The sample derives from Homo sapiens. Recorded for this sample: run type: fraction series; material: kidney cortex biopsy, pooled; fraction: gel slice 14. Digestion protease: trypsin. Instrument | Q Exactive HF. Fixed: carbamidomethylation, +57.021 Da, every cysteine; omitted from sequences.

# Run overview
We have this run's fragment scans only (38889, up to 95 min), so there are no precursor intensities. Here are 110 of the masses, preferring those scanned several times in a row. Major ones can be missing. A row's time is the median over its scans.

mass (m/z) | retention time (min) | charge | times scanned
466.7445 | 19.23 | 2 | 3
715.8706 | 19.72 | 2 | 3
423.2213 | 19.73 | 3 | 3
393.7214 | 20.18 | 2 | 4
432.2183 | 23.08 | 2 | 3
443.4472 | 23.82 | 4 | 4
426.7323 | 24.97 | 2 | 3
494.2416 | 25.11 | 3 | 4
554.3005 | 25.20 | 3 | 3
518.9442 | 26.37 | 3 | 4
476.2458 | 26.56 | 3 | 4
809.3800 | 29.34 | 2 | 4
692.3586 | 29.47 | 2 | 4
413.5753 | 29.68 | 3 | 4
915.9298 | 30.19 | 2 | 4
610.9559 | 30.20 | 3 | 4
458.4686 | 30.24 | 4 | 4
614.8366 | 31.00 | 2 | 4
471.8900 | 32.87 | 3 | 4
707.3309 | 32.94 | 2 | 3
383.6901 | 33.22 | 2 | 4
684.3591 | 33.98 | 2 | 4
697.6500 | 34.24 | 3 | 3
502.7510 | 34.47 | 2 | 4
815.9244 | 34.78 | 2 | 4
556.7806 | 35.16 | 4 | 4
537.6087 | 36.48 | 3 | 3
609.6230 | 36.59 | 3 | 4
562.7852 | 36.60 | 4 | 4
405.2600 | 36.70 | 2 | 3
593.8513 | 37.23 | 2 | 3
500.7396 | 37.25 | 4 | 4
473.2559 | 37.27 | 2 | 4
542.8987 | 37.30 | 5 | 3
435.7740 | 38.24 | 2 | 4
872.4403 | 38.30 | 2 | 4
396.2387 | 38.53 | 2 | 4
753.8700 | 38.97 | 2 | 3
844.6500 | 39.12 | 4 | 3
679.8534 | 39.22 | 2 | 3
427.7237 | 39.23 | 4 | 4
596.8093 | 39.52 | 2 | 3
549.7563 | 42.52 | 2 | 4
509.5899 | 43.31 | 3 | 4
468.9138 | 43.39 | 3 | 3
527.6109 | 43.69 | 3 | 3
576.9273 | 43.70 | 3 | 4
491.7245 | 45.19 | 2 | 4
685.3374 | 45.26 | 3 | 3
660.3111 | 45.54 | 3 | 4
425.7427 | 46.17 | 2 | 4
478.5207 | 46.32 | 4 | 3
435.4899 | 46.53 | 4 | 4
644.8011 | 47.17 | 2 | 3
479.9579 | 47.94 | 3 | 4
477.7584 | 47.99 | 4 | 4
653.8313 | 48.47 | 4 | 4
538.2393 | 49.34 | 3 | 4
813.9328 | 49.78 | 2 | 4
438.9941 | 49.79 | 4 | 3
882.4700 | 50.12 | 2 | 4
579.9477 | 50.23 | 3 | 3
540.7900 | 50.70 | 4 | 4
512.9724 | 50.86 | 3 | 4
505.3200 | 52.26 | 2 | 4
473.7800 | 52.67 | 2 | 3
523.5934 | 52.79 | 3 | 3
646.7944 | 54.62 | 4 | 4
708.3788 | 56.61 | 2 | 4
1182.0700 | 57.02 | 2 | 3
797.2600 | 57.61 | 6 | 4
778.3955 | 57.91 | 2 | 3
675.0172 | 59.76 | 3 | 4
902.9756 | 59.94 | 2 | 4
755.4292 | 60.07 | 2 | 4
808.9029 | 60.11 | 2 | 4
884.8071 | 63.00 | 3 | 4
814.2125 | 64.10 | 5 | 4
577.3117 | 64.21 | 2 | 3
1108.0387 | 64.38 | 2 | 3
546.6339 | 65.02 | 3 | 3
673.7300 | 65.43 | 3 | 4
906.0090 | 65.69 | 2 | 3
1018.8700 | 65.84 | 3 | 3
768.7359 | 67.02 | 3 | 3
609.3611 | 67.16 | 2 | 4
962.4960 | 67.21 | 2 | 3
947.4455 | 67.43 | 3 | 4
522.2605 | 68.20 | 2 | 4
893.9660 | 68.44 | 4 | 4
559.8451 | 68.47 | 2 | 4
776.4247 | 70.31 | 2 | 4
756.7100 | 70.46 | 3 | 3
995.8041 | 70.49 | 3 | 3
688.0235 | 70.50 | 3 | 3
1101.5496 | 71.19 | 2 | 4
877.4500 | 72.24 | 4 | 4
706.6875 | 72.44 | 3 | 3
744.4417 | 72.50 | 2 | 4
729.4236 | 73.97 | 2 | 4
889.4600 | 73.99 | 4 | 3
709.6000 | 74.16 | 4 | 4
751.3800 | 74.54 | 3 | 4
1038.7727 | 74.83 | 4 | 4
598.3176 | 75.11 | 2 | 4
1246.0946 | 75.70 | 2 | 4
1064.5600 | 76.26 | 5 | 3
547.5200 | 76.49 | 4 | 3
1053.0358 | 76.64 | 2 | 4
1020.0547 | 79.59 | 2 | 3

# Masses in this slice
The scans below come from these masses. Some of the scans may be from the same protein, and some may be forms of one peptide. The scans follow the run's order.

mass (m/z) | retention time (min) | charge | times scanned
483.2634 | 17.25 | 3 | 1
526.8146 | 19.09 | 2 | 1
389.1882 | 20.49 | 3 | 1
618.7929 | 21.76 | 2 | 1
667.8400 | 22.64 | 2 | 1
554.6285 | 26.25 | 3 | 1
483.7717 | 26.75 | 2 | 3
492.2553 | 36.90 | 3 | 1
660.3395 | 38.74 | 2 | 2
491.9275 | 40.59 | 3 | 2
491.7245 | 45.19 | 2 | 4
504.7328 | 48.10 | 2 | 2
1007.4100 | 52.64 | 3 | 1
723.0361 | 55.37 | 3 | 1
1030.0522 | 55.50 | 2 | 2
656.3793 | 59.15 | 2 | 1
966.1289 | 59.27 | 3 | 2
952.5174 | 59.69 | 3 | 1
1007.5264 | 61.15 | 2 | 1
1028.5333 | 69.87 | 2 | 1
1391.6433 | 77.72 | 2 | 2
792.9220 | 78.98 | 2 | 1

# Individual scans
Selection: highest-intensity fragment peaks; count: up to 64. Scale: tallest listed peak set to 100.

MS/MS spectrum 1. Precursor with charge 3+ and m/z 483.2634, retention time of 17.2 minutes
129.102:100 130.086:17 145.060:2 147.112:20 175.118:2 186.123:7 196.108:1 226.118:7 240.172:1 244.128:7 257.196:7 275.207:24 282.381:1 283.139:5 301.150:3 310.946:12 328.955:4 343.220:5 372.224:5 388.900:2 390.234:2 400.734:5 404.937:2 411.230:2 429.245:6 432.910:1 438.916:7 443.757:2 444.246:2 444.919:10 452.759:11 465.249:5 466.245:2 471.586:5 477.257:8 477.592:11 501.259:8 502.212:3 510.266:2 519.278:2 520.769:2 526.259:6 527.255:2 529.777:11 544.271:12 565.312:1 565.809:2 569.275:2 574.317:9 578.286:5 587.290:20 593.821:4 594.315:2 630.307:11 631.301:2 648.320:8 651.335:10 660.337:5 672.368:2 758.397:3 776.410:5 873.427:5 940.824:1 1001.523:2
ID: [Delta:H(2)C(2)]-RRPENPKPQDGK
Assignment confidence: 0.30
Lower-ranked matches: none
Source protein: Y-box-binding protein 1 (YBX1, P67809), if the peptide is right
Identified fragments:
129.102	y1-H2O
130.086	y1-NH3
147.112	y1
186.123	y2-H2O
301.150	y3-H2O
443.757	b7-H2O²⁺
444.246	b7-NH3²⁺
452.759	b7²⁺
477.257	precursor-H2O³⁺
477.592	precursor-NH3³⁺
526.259	y5-H2O
544.271	y5
565.312	b4
651.335	b11²⁺
672.368	y6
758.397	b6-H2O
776.410	b6

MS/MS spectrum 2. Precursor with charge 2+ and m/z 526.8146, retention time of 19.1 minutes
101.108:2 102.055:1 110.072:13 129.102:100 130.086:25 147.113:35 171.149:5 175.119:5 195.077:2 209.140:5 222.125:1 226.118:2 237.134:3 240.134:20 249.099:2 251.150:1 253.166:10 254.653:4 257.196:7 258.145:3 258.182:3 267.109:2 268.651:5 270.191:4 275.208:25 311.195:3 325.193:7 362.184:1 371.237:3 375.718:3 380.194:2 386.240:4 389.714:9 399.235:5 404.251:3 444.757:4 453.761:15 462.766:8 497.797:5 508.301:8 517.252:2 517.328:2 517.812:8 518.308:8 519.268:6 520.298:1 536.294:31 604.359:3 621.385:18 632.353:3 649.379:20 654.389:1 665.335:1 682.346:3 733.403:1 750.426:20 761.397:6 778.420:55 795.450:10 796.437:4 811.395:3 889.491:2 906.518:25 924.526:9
ID: IREHLEKK
Assignment confidence: 0.99
Lower-ranked matches: none
Source protein: Keratin, type I cytoskeletal 18 (KRT18, P05783) (or a close relative)
Identified fragments:
101.108	imm K
102.055	imm E
110.072	imm H
129.102	y1-H2O
130.086	y1-NH3
147.113	y1
240.134	internal-EK-H2O
249.099	internal-EH-H2O
251.150	internal-HL
253.166	b2-NH3
257.196	y2-H2O
258.145	internal-EK
258.182	y2-NH3
267.109	internal-EH
268.651	b4²⁺
270.191	b2
275.208	y2
325.193	b5²⁺
362.184	internal-EHL-H2O
371.237	a3
380.194	internal-EHL
386.240	y3-H2O
389.714	b6²⁺
399.235	b3
404.251	y3
444.757	b7-H2O²⁺
453.761	b7²⁺
508.301	a4
517.812	precursor-H2O²⁺
518.308	precursor-H2O²⁺ isotope
519.268	b4-NH3
536.294	b4
621.385	a5
632.353	b5-NH3
649.379	b5
654.389	y5
750.426	a6
761.397	b6-NH3
778.420	b6
889.491	b7-NH3
906.518	b7

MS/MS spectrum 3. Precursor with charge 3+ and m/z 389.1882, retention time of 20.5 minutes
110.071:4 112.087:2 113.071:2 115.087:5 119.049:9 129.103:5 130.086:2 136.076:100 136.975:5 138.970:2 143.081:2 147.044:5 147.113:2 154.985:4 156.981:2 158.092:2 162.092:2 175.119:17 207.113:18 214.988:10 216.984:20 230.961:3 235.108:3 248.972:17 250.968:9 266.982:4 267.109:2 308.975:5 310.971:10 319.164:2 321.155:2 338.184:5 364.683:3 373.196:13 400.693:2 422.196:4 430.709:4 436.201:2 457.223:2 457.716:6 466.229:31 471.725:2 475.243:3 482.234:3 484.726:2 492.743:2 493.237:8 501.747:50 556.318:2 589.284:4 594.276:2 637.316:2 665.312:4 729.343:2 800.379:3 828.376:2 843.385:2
ID: YAADRNHYR
Assignment confidence: 0.99
Lower-ranked matches: none
Source protein: Y-box-binding protein 1 (YBX1, P67809)
Identified fragments:
110.071	imm H
112.087	imm R-NH3
115.087	internal-AA-CO
136.076	imm Y
143.081	internal-AA
158.092	y1-NH3
175.119	y1
207.113	a2
235.108	b2
321.155	y2-NH3
338.184	y2
364.683	y5-NH3²⁺
373.196	y5²⁺
422.196	y6-NH3²⁺
430.709	y6²⁺
457.223	y7-H2O²⁺
457.716	y7-NH3²⁺
466.229	y7²⁺
475.243	y3
492.743	y8-H2O²⁺
493.237	y8-NH3²⁺
501.747	y8²⁺
589.284	y4
800.379	a7
828.376	b7
843.385	y6-NH3

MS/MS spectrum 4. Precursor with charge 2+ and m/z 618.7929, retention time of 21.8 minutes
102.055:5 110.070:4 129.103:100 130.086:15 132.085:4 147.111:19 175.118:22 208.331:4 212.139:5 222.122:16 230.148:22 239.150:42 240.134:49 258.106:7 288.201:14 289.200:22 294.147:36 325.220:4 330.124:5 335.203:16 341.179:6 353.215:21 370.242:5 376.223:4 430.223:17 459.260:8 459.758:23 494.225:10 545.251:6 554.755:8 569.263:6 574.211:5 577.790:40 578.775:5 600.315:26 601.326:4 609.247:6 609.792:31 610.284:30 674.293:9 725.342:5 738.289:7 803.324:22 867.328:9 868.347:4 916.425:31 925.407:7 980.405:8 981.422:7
ID: QKLEEDAEM[Oxidation]K
Assignment confidence: 0.99
Lower-ranked matches: none
Source protein: Lupus La protein (SSB, P05455)
Identified fragments:
102.055	imm E
129.103	y1-H2O
130.086	y1-NH3
147.111	y1
230.148	y2-CH4SO
239.150	b2-H2O
240.134	b2-NH3
294.147	y2
353.215	b3-NH3
370.242	b3
430.223	y4-CH4SO
494.225	y4
545.251	y5-CH4SO
554.755	y9²⁺
609.247	y5
609.792	precursor-H2O²⁺
610.284	precursor-NH3²⁺
674.293	y6-CH4SO
725.342	b6-H2O
738.289	y6
867.328	y7
925.407	b8-H2O
980.405	y8

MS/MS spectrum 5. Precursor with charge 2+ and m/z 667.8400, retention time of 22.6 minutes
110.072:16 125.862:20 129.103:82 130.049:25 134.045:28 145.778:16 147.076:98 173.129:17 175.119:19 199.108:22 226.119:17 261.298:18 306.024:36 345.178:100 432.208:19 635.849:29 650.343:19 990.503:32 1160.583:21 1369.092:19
ID: KREQM[Oxidation]LTSPTQ
Assignment confidence: 0.90
Lower-ranked matches: none
Source protein: Acylglycerol kinase, mitochondrial (AGK, Q53H12)
Identified fragments:
130.049	y1-NH3
147.076	y1
199.108	internal-PT
345.178	y3
432.208	y4
990.503	b8

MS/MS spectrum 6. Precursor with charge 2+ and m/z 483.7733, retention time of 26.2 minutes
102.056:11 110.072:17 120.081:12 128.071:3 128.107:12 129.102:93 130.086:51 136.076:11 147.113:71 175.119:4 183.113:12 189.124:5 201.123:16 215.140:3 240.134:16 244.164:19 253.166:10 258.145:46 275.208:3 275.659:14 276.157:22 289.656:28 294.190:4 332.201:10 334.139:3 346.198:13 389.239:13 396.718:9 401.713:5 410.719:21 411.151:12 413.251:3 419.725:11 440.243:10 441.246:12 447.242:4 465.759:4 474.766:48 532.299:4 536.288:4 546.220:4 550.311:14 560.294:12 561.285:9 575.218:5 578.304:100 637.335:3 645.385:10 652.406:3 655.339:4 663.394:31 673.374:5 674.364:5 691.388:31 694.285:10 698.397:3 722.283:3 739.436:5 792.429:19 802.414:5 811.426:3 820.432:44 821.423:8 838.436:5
Compared with scan 2, the neutral mass is about 86.08 Da lighter. The peaks in common include scan 2's y1. Shifted by that mass, divided by the ion's charge: scan 2's b7 to 820.432 (b6 here), b7²⁺ to 410.719 (b6²⁺ here).
ID: [Acetyl]-IREHLEK
Assignment confidence: 0.75
Lower-ranked matches: none
Source protein: Keratin, type I cytoskeletal 18 (KRT18, P05783) (or a close relative), if the peptide is right
Identified fragments:
102.056	imm E
110.072	imm H
128.107	a1
129.102	y1-H2O
130.086	y1-NH3
147.113	y1
258.145	y2-H2O
276.157	y2
289.656	b4²⁺
294.190	b2-H2O
346.198	b5²⁺
389.239	y3
401.713	b6-H2O²⁺
410.719	b6²⁺
413.251	a3
441.246	b3
474.766	precursor-H2O²⁺
550.311	a4
560.294	b4-H2O
578.304	b4
637.335	y5-H2O
655.339	y5
663.394	a5
673.374	b5-H2O
674.364	b5-NH3
691.388	b5
802.414	b6-H2O
820.432	b6

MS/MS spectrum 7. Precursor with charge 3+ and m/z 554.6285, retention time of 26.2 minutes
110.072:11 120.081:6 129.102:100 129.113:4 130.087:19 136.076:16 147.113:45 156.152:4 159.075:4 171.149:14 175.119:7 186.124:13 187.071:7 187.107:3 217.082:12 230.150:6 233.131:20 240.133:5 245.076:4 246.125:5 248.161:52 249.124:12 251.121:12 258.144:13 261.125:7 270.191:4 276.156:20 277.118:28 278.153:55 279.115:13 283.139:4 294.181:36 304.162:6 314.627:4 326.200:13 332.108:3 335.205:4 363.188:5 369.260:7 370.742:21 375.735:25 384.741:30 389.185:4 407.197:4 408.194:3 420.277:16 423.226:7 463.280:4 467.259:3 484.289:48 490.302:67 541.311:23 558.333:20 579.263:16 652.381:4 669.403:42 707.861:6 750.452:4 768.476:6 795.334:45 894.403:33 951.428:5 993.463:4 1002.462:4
ID: RIVDGKVVSETN[Deamidated]DTK
Assignment confidence: 0.98
Lower-ranked matches: none
Source protein: Keratin, type I cytoskeletal 18 (KRT18, P05783) (or a close relative)
Identified fragments:
129.102	y1-H2O
129.113	a1
130.087	y1-NH3
147.113	y1
186.124	internal-GK
187.107	internal-VS
217.082	internal-SE
230.150	y2-H2O
248.161	y2
270.191	b2
326.200	b6-H2O²⁺
332.108	internal-TN[Deamidated]D
335.205	b6²⁺
363.188	y3
369.260	b3
375.735	b7-H2O²⁺
384.741	b7²⁺
467.259	b4-NH3
484.289	b4
541.311	b5
579.263	y5
652.381	b6-NH3
669.403	b6
707.861	b13²⁺
750.452	b7-H2O
768.476	b7
795.334	y7
894.403	y8
993.463	y9

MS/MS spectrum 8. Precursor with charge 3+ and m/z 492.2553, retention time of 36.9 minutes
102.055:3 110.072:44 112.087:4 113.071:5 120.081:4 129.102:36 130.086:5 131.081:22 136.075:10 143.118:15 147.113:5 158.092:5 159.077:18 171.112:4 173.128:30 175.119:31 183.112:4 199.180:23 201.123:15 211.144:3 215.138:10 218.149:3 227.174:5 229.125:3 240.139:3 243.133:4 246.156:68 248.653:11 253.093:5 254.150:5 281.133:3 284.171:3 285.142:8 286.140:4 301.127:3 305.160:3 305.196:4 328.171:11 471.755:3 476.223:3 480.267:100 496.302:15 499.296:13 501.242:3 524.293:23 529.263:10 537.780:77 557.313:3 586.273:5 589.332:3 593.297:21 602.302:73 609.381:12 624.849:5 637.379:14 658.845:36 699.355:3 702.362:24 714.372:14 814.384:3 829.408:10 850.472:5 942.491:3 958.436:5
ID: ASLEN[Deamidated]SLREVEAR
Assignment confidence: 0.99
Lower-ranked matches: none
Source protein: Keratin, type I cytoskeletal 18 (KRT18, P05783) (or a close relative)
Identified fragments:
102.055	imm E
112.087	imm R-NH3
131.081	a2
158.092	y1-NH3
159.077	b2
173.128	internal-SL-CO
175.119	y1
183.112	internal-SL-H2O
201.123	internal-SL
215.138	internal-LE-CO
229.125	y4-NH3²⁺
243.133	internal-LE
246.156	y2
254.150	b3-H2O
471.755	y8-NH3²⁺
480.267	y8²⁺
501.242	b9²⁺
529.263	y9-NH3²⁺
537.780	y9²⁺
593.297	y10-H2O²⁺
602.302	y10²⁺
658.845	y11²⁺
702.362	y12²⁺
942.491	y8-NH3

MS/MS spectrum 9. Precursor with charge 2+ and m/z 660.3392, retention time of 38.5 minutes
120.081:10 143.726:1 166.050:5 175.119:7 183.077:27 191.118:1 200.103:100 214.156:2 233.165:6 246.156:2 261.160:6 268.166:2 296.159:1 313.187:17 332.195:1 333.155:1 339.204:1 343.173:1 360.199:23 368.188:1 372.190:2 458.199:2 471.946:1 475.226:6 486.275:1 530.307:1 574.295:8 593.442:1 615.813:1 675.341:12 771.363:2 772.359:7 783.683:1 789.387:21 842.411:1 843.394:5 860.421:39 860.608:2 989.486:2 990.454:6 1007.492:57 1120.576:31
ID: AQIFANTVDNAR
Assignment confidence: 0.99
Lower-ranked matches: none
Source protein: Keratin, type I cytoskeletal 18 (KRT18, P05783) (or a close relative)
Identified fragments:
120.081	imm F
175.119	y1
183.077	b2-NH3
200.103	b2
233.165	internal-IF-CO
246.156	y2
261.160	internal-IF
296.159	b3-NH3
313.187	b3
332.195	internal-IFA
333.155	internal-FAN
343.173	y3-NH3
360.199	y3
458.199	y4-NH3
475.226	y4
574.295	y5
615.813	y11-H2O²⁺
675.341	y6
772.359	y7-NH3
789.387	y7
842.411	y8-H2O
843.394	y8-NH3
860.421	y8
989.486	y9-H2O
1007.492	y9
1120.576	y10

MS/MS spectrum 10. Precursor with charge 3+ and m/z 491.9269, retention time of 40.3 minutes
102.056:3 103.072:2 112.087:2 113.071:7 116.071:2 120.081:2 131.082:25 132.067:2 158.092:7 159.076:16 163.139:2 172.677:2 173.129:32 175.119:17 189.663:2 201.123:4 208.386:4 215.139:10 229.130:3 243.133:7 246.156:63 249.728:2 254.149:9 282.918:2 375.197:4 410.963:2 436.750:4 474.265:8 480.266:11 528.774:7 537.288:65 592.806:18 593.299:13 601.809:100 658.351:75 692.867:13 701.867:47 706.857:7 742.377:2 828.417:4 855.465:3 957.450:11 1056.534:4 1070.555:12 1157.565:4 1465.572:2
Relative to scan 8, this peptide measures about 0.99 Da lighter. The peaks in common include that scan's b2, y1, y2 and y8²⁺. Moved by the same mass, divided by the ion's charge: scan 8's y9²⁺ to 537.288, y10²⁺ to 601.809, y11²⁺ to 658.351, y12²⁺ to 701.867.
ID: ASLENSLREVEAR
Assignment confidence: 0.99
Lower-ranked matches: none
Source protein: Keratin, type I cytoskeletal 18 (KRT18, P05783) (or a close relative)
Identified fragments:
102.056	imm E
112.087	imm R-NH3
131.082	a2
158.092	y1-NH3
159.076	b2
173.129	internal-SL-CO
175.119	y1
201.123	internal-SL
215.139	internal-LE-CO
229.130	y2-NH3
243.133	internal-LE
246.156	y2
254.149	b3-H2O
375.197	y3
436.750	y7²⁺
474.265	y4
480.266	y8²⁺
528.774	y9-NH3²⁺
537.288	y9²⁺
592.806	y10-H2O²⁺
593.299	y10-NH3²⁺
601.809	y10²⁺
658.351	y11²⁺
692.867	y12-H2O²⁺
701.867	y12²⁺
742.377	y6-NH3
855.465	y7-NH3
1056.534	y9-NH3

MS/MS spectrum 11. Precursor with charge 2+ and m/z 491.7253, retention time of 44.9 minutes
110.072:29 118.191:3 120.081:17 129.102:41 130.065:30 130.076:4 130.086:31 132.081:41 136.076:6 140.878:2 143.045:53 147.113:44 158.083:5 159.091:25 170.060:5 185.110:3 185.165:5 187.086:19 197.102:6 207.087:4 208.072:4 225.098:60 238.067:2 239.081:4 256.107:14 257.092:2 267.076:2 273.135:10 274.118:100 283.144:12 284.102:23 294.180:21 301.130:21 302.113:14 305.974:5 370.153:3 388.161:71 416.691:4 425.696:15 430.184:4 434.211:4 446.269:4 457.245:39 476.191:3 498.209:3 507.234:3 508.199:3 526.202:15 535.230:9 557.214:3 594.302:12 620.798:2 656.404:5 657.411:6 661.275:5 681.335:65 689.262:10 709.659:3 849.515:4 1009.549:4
ID: DWSHYFK
Assignment confidence: 0.99
Lower-ranked matches: none
Source protein: Keratin, type I cytoskeletal 18 (KRT18, P05783) (or a close relative)
Identified fragments:
110.072	imm H
120.081	imm F
129.102	y1-H2O
130.086	y1-NH3
136.076	imm Y
147.113	y1
159.091	imm W
197.102	internal-SH-CO
207.087	internal-SH-H2O
225.098	internal-SH
273.135	internal-HY-CO
274.118	a2
284.102	b2-H2O
294.180	y2
301.130	internal-HY
302.113	b2
370.153	internal-SHY-H2O
388.161	internal-SHY
425.696	y6-NH3²⁺
434.211	y6²⁺
457.245	y3
498.209	a4
508.199	b4-H2O
526.202	b4
535.230	internal-SHYF
594.302	y4
661.275	a5
681.335	y5
689.262	b5

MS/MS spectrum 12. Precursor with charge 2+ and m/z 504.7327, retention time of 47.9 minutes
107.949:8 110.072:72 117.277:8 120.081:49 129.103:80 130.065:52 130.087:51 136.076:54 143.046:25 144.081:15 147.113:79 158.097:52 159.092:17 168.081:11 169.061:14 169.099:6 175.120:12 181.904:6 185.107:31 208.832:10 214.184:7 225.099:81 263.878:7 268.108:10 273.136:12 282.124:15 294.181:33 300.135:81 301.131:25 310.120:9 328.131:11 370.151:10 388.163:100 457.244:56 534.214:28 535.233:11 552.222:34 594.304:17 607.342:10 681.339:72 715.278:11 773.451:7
Relative to scan 11, this peptide measures about 26.01 Da heavier. The peaks in common include scan 11's y1, y2, y3, y4 and y5. Shifted by that mass: scan 11's b2 to 328.131, b4 to 552.222, b5 to 715.278.
ID: [Delta:H(2)C(2)]-DWSHYFK
Assignment confidence: 0.80
Lower-ranked matches: none
Source protein: Keratin, type I cytoskeletal 18 (KRT18, P05783) (or a close relative), if the peptide is right
Identified fragments:
110.072	imm H
120.081	imm F
129.103	y1-H2O
130.087	y1-NH3
136.076	imm Y
147.113	y1
159.092	imm W
225.099	internal-SH
273.136	internal-HY-CO
294.181	y2
300.135	a2
301.131	internal-HY
310.120	b2-H2O
328.131	b2
370.151	internal-SHY-H2O
388.163	internal-SHY
457.244	y3
534.214	b4-H2O
535.233	internal-SHYF
552.222	b4
594.304	y4
681.339	y5
715.278	b5

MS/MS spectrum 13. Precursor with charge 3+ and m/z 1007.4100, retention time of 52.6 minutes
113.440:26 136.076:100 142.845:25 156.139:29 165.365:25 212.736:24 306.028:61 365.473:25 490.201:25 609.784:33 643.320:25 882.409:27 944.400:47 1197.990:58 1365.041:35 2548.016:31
ID: GAYGGGYGGYDDYGGYNDGYGFGSDRFGR
Assignment confidence: 0.60
Lower-ranked matches: none
Source protein: Heterogeneous nuclear ribonucleoprotein H2 (HNRNPH2, P55795), if the peptide is right
Identified fragments:
136.076	imm Y
609.784	y11²⁺
944.400	y17²⁺
1197.990	y22²⁺
1365.041	y26²⁺

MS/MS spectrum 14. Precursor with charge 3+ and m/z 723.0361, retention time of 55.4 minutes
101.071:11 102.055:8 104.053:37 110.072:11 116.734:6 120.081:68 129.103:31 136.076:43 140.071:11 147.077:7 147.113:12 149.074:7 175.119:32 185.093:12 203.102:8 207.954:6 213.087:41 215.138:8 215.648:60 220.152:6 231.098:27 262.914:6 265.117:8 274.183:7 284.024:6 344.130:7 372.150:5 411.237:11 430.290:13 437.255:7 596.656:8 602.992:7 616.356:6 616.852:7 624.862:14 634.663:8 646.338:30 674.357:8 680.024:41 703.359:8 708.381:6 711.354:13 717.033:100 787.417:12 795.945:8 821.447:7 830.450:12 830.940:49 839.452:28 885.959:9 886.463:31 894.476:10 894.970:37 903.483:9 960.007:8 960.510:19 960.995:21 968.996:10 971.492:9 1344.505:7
ID: ETMQSLNDRLASYLDRVR
Assignment confidence: 0.99
Lower-ranked matches: none
Source protein: Keratin, type I cytoskeletal 18 (KRT18, P05783) (or a close relative)
Identified fragments:
101.071	imm Q
102.055	a1
104.053	imm M
136.076	imm Y
175.119	y1
203.102	a2
213.087	b2-H2O
215.648	y3²⁺
231.098	b2
274.183	y2
344.130	b3-H2O
411.237	y6²⁺
430.290	y3
616.356	y10-NH3²⁺
616.852	y10-NH3²⁺ isotope
624.862	y10²⁺
646.338	y16³⁺
680.024	y17³⁺
717.033	precursor-H2O³⁺
787.417	y13-NH3²⁺
795.945	y13²⁺
821.447	y6
830.450	y14-H2O²⁺
830.940	y14-NH3²⁺
839.452	y14²⁺
894.476	y15-H2O²⁺
894.970	y15-NH3²⁺
903.483	y15²⁺
960.007	y16-H2O²⁺
960.510	y16-NH3²⁺
968.996	y16²⁺

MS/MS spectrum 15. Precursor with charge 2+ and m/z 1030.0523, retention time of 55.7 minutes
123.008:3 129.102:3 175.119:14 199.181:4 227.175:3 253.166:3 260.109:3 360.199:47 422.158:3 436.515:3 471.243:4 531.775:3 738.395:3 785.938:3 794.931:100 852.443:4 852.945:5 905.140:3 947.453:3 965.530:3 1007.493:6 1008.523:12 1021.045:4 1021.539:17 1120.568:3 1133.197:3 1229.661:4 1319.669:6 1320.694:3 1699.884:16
Relative to scan 9, this peptide measures about 739.43 Da heavier. Recurring here: that scan's y1, y3, y9 and y10.
ID: IIEDLRAQIFANTVDNAR
Assignment confidence: 0.99
Lower-ranked matches: none
Source protein: Keratin, type I cytoskeletal 18 (KRT18, P05783) (or a close relative)
Identified fragments:
175.119	y1
199.181	a2
227.175	b2
360.199	y3
471.243	b4
738.395	y13²⁺
785.938	y14-H2O²⁺
794.931	y14²⁺
852.443	y15²⁺
852.945	y15²⁺ isotope
1007.493	y9
1021.045	precursor-H2O²⁺
1021.539	precursor-NH3²⁺
1120.568	y10
1319.669	y12
1699.884	b15

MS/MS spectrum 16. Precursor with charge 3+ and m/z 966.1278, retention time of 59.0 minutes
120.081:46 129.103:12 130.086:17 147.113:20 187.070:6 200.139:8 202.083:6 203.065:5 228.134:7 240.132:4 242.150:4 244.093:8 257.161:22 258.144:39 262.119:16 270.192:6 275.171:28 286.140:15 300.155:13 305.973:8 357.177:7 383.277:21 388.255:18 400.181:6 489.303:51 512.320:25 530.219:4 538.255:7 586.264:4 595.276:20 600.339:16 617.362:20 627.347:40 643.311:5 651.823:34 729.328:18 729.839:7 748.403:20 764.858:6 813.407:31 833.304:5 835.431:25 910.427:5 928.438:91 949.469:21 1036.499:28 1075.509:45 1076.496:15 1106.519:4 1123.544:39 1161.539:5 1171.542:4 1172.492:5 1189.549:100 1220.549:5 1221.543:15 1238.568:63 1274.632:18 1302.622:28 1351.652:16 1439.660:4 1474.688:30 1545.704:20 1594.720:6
ID: RLLEDGEDFNLGDALDSSNSMQTIQK
Assignment confidence: 0.99
Lower-ranked matches: none
Source protein: Keratin, type I cytoskeletal 18 (KRT18, P05783) (or a close relative)
Identified fragments:
120.081	imm F
129.103	y1-H2O
130.086	y1-NH3
147.113	y1
187.070	internal-GE
200.139	internal-NL-CO
202.083	internal-SN
203.065	internal-DS
228.134	internal-NL
242.150	internal-IQ
244.093	internal-GDA
257.161	y2-H2O
258.144	y2-NH3
262.119	internal-FN
270.192	b2
275.171	y2
286.140	internal-LGD
300.155	internal-DAL
357.177	internal-LGDA
383.277	b3
388.255	y3
400.181	internal-NLGD
489.303	y4
512.320	b4
538.255	b9²⁺
595.276	b10²⁺
600.339	y5-NH3
617.362	y5
627.347	b5
643.311	b11-NH3²⁺
651.823	b11²⁺
729.328	b13-NH3²⁺
748.403	y6
764.858	b14-NH3²⁺
813.407	b7
835.431	y7
910.427	b8-H2O
928.438	b8
949.469	y8
1036.499	y9
1075.509	b9
1106.519	y10-NH3
1123.544	y10
1171.542	b10-H2O
1189.549	b10
1220.549	y11-H2O
1221.543	y11-NH3
1238.568	y11
1274.632	a11
1302.622	b11
1351.652	y12
1474.688	b13
1545.704	b14
1594.720	y15

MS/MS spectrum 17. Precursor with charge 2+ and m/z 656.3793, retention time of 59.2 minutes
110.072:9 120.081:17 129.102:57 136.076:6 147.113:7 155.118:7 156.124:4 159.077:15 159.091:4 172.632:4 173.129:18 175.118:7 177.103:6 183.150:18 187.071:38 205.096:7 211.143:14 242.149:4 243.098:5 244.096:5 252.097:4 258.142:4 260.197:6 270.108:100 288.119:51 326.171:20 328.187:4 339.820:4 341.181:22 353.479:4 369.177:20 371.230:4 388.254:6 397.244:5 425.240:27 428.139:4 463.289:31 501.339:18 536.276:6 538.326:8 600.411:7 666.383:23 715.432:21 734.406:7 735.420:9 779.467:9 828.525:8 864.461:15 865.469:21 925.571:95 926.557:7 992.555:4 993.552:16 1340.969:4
ID: GETVPLDVLQIK
Assignment confidence: 0.99
Lower-ranked matches: none
Source protein: Acylglycerol kinase, mitochondrial (AGK, Q53H12)
Identified fragments:
129.102	y1-H2O
147.113	y1
159.077	a2
183.150	internal-PL-CO
187.071	b2
211.143	internal-PL
242.149	internal-LQ
260.197	y2
270.108	b3-H2O
288.119	b3
326.171	internal-PLD
328.187	internal-LDV
369.177	b4-H2O
371.230	y3-NH3
388.254	y3
425.240	internal-VPLD
463.289	y8²⁺
501.339	y4
538.326	internal-PLDVL
600.411	y5
666.383	internal-PLDVLQ
715.432	y6
828.525	y7
925.571	y8

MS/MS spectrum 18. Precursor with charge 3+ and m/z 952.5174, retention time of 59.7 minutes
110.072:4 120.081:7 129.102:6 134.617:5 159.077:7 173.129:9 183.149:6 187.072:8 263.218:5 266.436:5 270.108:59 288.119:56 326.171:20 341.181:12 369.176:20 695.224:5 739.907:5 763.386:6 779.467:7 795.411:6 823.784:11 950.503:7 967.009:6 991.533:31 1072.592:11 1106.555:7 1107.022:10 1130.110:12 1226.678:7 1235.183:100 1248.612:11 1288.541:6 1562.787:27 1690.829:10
Relative to scan 17, this peptide measures about 1543.79 Da heavier. Recurring here: scan 17's b2 and b3. Moved by the same mass, divided by the ion's charge: scan 17's y8²⁺ to 1235.183 (y22²⁺ here).
ID: GETVPLDVLQIKGEKEQPVFAMTGLR
Assignment confidence: 0.90
Lower-ranked matches: none
Source protein: Acylglycerol kinase, mitochondrial (AGK, Q53H12)
Identified fragments:
120.081	imm F
159.077	a2
187.072	b2
270.108	b3-H2O
288.119	b3
326.171	internal-PLD
369.176	b4-H2O
795.411	y7
991.533	y9
1072.592	y19²⁺
1130.110	y20²⁺
1226.678	y22-NH3²⁺
1235.183	y22²⁺
1562.787	y14

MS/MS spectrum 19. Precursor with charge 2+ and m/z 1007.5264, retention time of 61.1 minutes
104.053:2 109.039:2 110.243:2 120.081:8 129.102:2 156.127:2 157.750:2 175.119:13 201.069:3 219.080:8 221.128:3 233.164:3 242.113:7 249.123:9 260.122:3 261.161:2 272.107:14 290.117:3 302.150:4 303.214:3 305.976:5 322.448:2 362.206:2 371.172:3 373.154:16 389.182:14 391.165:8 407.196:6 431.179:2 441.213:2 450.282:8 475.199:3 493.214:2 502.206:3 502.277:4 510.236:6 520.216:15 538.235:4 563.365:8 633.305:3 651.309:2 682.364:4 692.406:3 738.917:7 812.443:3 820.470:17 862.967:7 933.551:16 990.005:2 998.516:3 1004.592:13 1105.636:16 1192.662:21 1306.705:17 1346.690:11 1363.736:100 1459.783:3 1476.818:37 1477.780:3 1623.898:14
ID: MSATFIGNSTAIQELFKR
Assignment confidence: 0.98
Lower-ranked matches: none
Source protein: Tubulin beta-4B chain (TUBB4B, P68371) (or a close relative)
Identified fragments:
104.053	imm M
120.081	imm F
175.119	y1
201.069	b2-H2O
219.080	b2
221.128	internal-TF-CO
233.164	internal-FI-CO
242.113	internal-SAT-H2O
249.123	internal-TF
260.122	internal-SAT
261.161	internal-FI
272.107	b3-H2O
290.117	b3
303.214	y2
362.206	internal-TFI
373.154	b4-H2O
391.165	b4
450.282	y3
510.236	a5
520.216	b5-H2O
538.235	b5
563.365	y4
633.305	b6-H2O
651.309	b6
682.364	y12²⁺
692.406	y5
738.917	y13²⁺
812.443	y14²⁺
820.470	y6
862.967	y15²⁺
933.551	y7
998.516	precursor-H2O²⁺
1004.592	y8
1105.636	y9
1192.662	y10
1306.705	y11
1346.690	y12-NH3
1363.736	y12
1459.783	y13-NH3
1476.818	y13
1623.898	y14

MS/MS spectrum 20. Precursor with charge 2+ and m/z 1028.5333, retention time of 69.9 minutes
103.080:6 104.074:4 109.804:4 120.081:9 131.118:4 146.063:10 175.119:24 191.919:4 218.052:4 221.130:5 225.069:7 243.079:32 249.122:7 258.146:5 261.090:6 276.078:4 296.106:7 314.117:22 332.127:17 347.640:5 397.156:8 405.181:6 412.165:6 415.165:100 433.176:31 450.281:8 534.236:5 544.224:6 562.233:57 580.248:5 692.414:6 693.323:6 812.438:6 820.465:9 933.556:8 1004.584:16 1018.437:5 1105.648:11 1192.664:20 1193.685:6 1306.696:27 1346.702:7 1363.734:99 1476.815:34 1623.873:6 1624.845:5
Against scan 19, the neutral mass is about 42.01 Da heavier. Recurring here: scan 19's y8, y9, y10, y11, y12, y13, y14 and y14²⁺. Shifted by that mass: that scan's b2 to 261.090, b3 to 332.127, b4 to 433.176, b5 to 580.248, b6 to 693.323.
ID: [Delta:H(2)C(2)]-M[Oxidation]SATFIGNSTAIQELFKR
Assignment confidence: 0.90
Lower-ranked matches: none
Source protein: Tubulin beta-4B chain (TUBB4B, P68371) (or a close relative)
Identified fragments:
120.081	imm F
146.063	a1
175.119	y1
221.130	internal-TF-CO
243.079	b2-H2O
249.122	internal-TF
261.090	b2
314.117	b3-H2O
332.127	b3
405.181	a4
415.165	b4-H2O
433.176	b4
450.281	y3
562.233	b5-H2O
580.248	b5
692.414	y5
693.323	b6
812.438	y14²⁺
820.465	y6
933.556	y7
1004.584	y8
1105.648	y9
1192.664	y10
1306.696	y11
1346.702	y12-NH3
1363.734	y12
1476.815	y13
1623.873	y14

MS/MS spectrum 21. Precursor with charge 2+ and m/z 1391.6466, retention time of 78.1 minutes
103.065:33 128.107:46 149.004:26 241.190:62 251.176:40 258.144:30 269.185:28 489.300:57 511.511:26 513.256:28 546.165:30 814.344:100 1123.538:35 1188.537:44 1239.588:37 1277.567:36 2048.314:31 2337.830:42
ID: [Acetyl]-LLEDGEDFNLGDALDSSNSMQTIQK
Assignment confidence: 0.40
Lower-ranked matches: none
Source protein: Keratin, type I cytoskeletal 18 (KRT18, P05783) (or a close relative), if the peptide is right
Identified fragments:
128.107	a1
241.190	a2
251.176	b2-H2O
258.144	y2-NH3
269.185	b2
489.300	y4
513.256	b4
814.344	b7
1123.538	y10
1188.537	b10

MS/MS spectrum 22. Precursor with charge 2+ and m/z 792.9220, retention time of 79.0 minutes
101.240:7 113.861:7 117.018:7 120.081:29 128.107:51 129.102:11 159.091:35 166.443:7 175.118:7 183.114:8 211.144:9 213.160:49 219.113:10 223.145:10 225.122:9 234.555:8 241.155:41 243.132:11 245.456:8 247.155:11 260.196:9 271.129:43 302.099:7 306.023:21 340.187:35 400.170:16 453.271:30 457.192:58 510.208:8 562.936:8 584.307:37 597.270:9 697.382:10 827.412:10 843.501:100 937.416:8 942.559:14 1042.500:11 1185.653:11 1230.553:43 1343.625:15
ID: [Acetyl]-LDEGWVPLEIMIK
Assignment confidence: 0.85
Lower-ranked matches: none
Source protein: Lupus La protein (SSB, P05455)
Identified fragments:
128.107	a1
129.102	y1-H2O
159.091	imm W
211.144	internal-PL
243.132	a2
260.196	y2
271.129	b2
302.099	internal-DEG
340.187	internal-PLE
400.170	b3
453.271	internal-PLEI
457.192	b4
584.307	internal-PLEIM
843.501	y7
942.559	y8
1185.653	y10

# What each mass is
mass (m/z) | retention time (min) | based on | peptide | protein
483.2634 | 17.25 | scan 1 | [Delta:H(2)C(2)]-RRPENPKPQDGK (only a guess) | YBX1, if the peptide is right
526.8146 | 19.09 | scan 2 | IREHLEKK | KRT18 (or a close relative)
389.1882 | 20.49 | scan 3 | YAADRNHYR | YBX1
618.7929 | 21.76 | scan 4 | QKLEEDAEM[Oxidation]K | SSB
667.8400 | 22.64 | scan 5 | KREQM[Oxidation]LTSPTQ | AGK
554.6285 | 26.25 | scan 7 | RIVDGKVVSETN[Deamidated]DTK | KRT18 (or a close relative)
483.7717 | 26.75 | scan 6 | [Acetyl]-IREHLEK (uncertain) | KRT18 (or a close relative), if the peptide is right
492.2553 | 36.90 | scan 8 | ASLEN[Deamidated]SLREVEAR | KRT18 (or a close relative)
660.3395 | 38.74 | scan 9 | AQIFANTVDNAR | KRT18 (or a close relative)
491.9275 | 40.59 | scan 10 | ASLENSLREVEAR | KRT18 (or a close relative)
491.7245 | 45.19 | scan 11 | DWSHYFK | KRT18 (or a close relative)
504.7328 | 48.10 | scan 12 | [Delta:H(2)C(2)]-DWSHYFK (uncertain) | KRT18 (or a close relative), if the peptide is right
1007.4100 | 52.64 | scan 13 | GAYGGGYGGYDDYGGYNDGYGFGSDRFGR (uncertain) | HNRNPH2, if the peptide is right
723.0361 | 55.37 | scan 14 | ETMQSLNDRLASYLDRVR | KRT18 (or a close relative)
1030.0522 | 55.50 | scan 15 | IIEDLRAQIFANTVDNAR | KRT18 (or a close relative)
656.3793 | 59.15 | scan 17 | GETVPLDVLQIK | AGK
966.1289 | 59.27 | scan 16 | RLLEDGEDFNLGDALDSSNSMQTIQK | KRT18 (or a close relative)
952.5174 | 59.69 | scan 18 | GETVPLDVLQIKGEKEQPVFAMTGLR | AGK
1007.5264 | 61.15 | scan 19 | MSATFIGNSTAIQELFKR | TUBB4B (or a close relative)
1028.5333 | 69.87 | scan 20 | [Delta:H(2)C(2)]-M[Oxidation]SATFIGNSTAIQELFKR | TUBB4B (or a close relative)
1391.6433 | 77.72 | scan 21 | [Acetyl]-LLEDGEDFNLGDALDSSNSMQTIQK (only a guess) | KRT18 (or a close relative), if the peptide is right
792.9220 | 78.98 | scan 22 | [Acetyl]-LDEGWVPLEIMIK | SSB

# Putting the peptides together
- Scans 2, 7, 8, 9, 10, 11, 14, 15 and 16: 8 peptides of Keratin, type I cytoskeletal 18 (KRT18, P05783). These scans cover residues 82-99, 112-119, 125-149, 318-330, 382-407 and 412-426 of its 430 residues. Scans 6, 12 and 21 may belong here too.
- Scans 4 and 22: 2 peptides of Lupus La protein (SSB, P05455). These scans cover residues 42-54 and 215-224 of its 408 residues.
- Scans 5, 17 and 18: 3 peptides of Acylglycerol kinase, mitochondrial (AGK, Q53H12). These scans cover residues 185-210 and 412-422 of its 422 residues.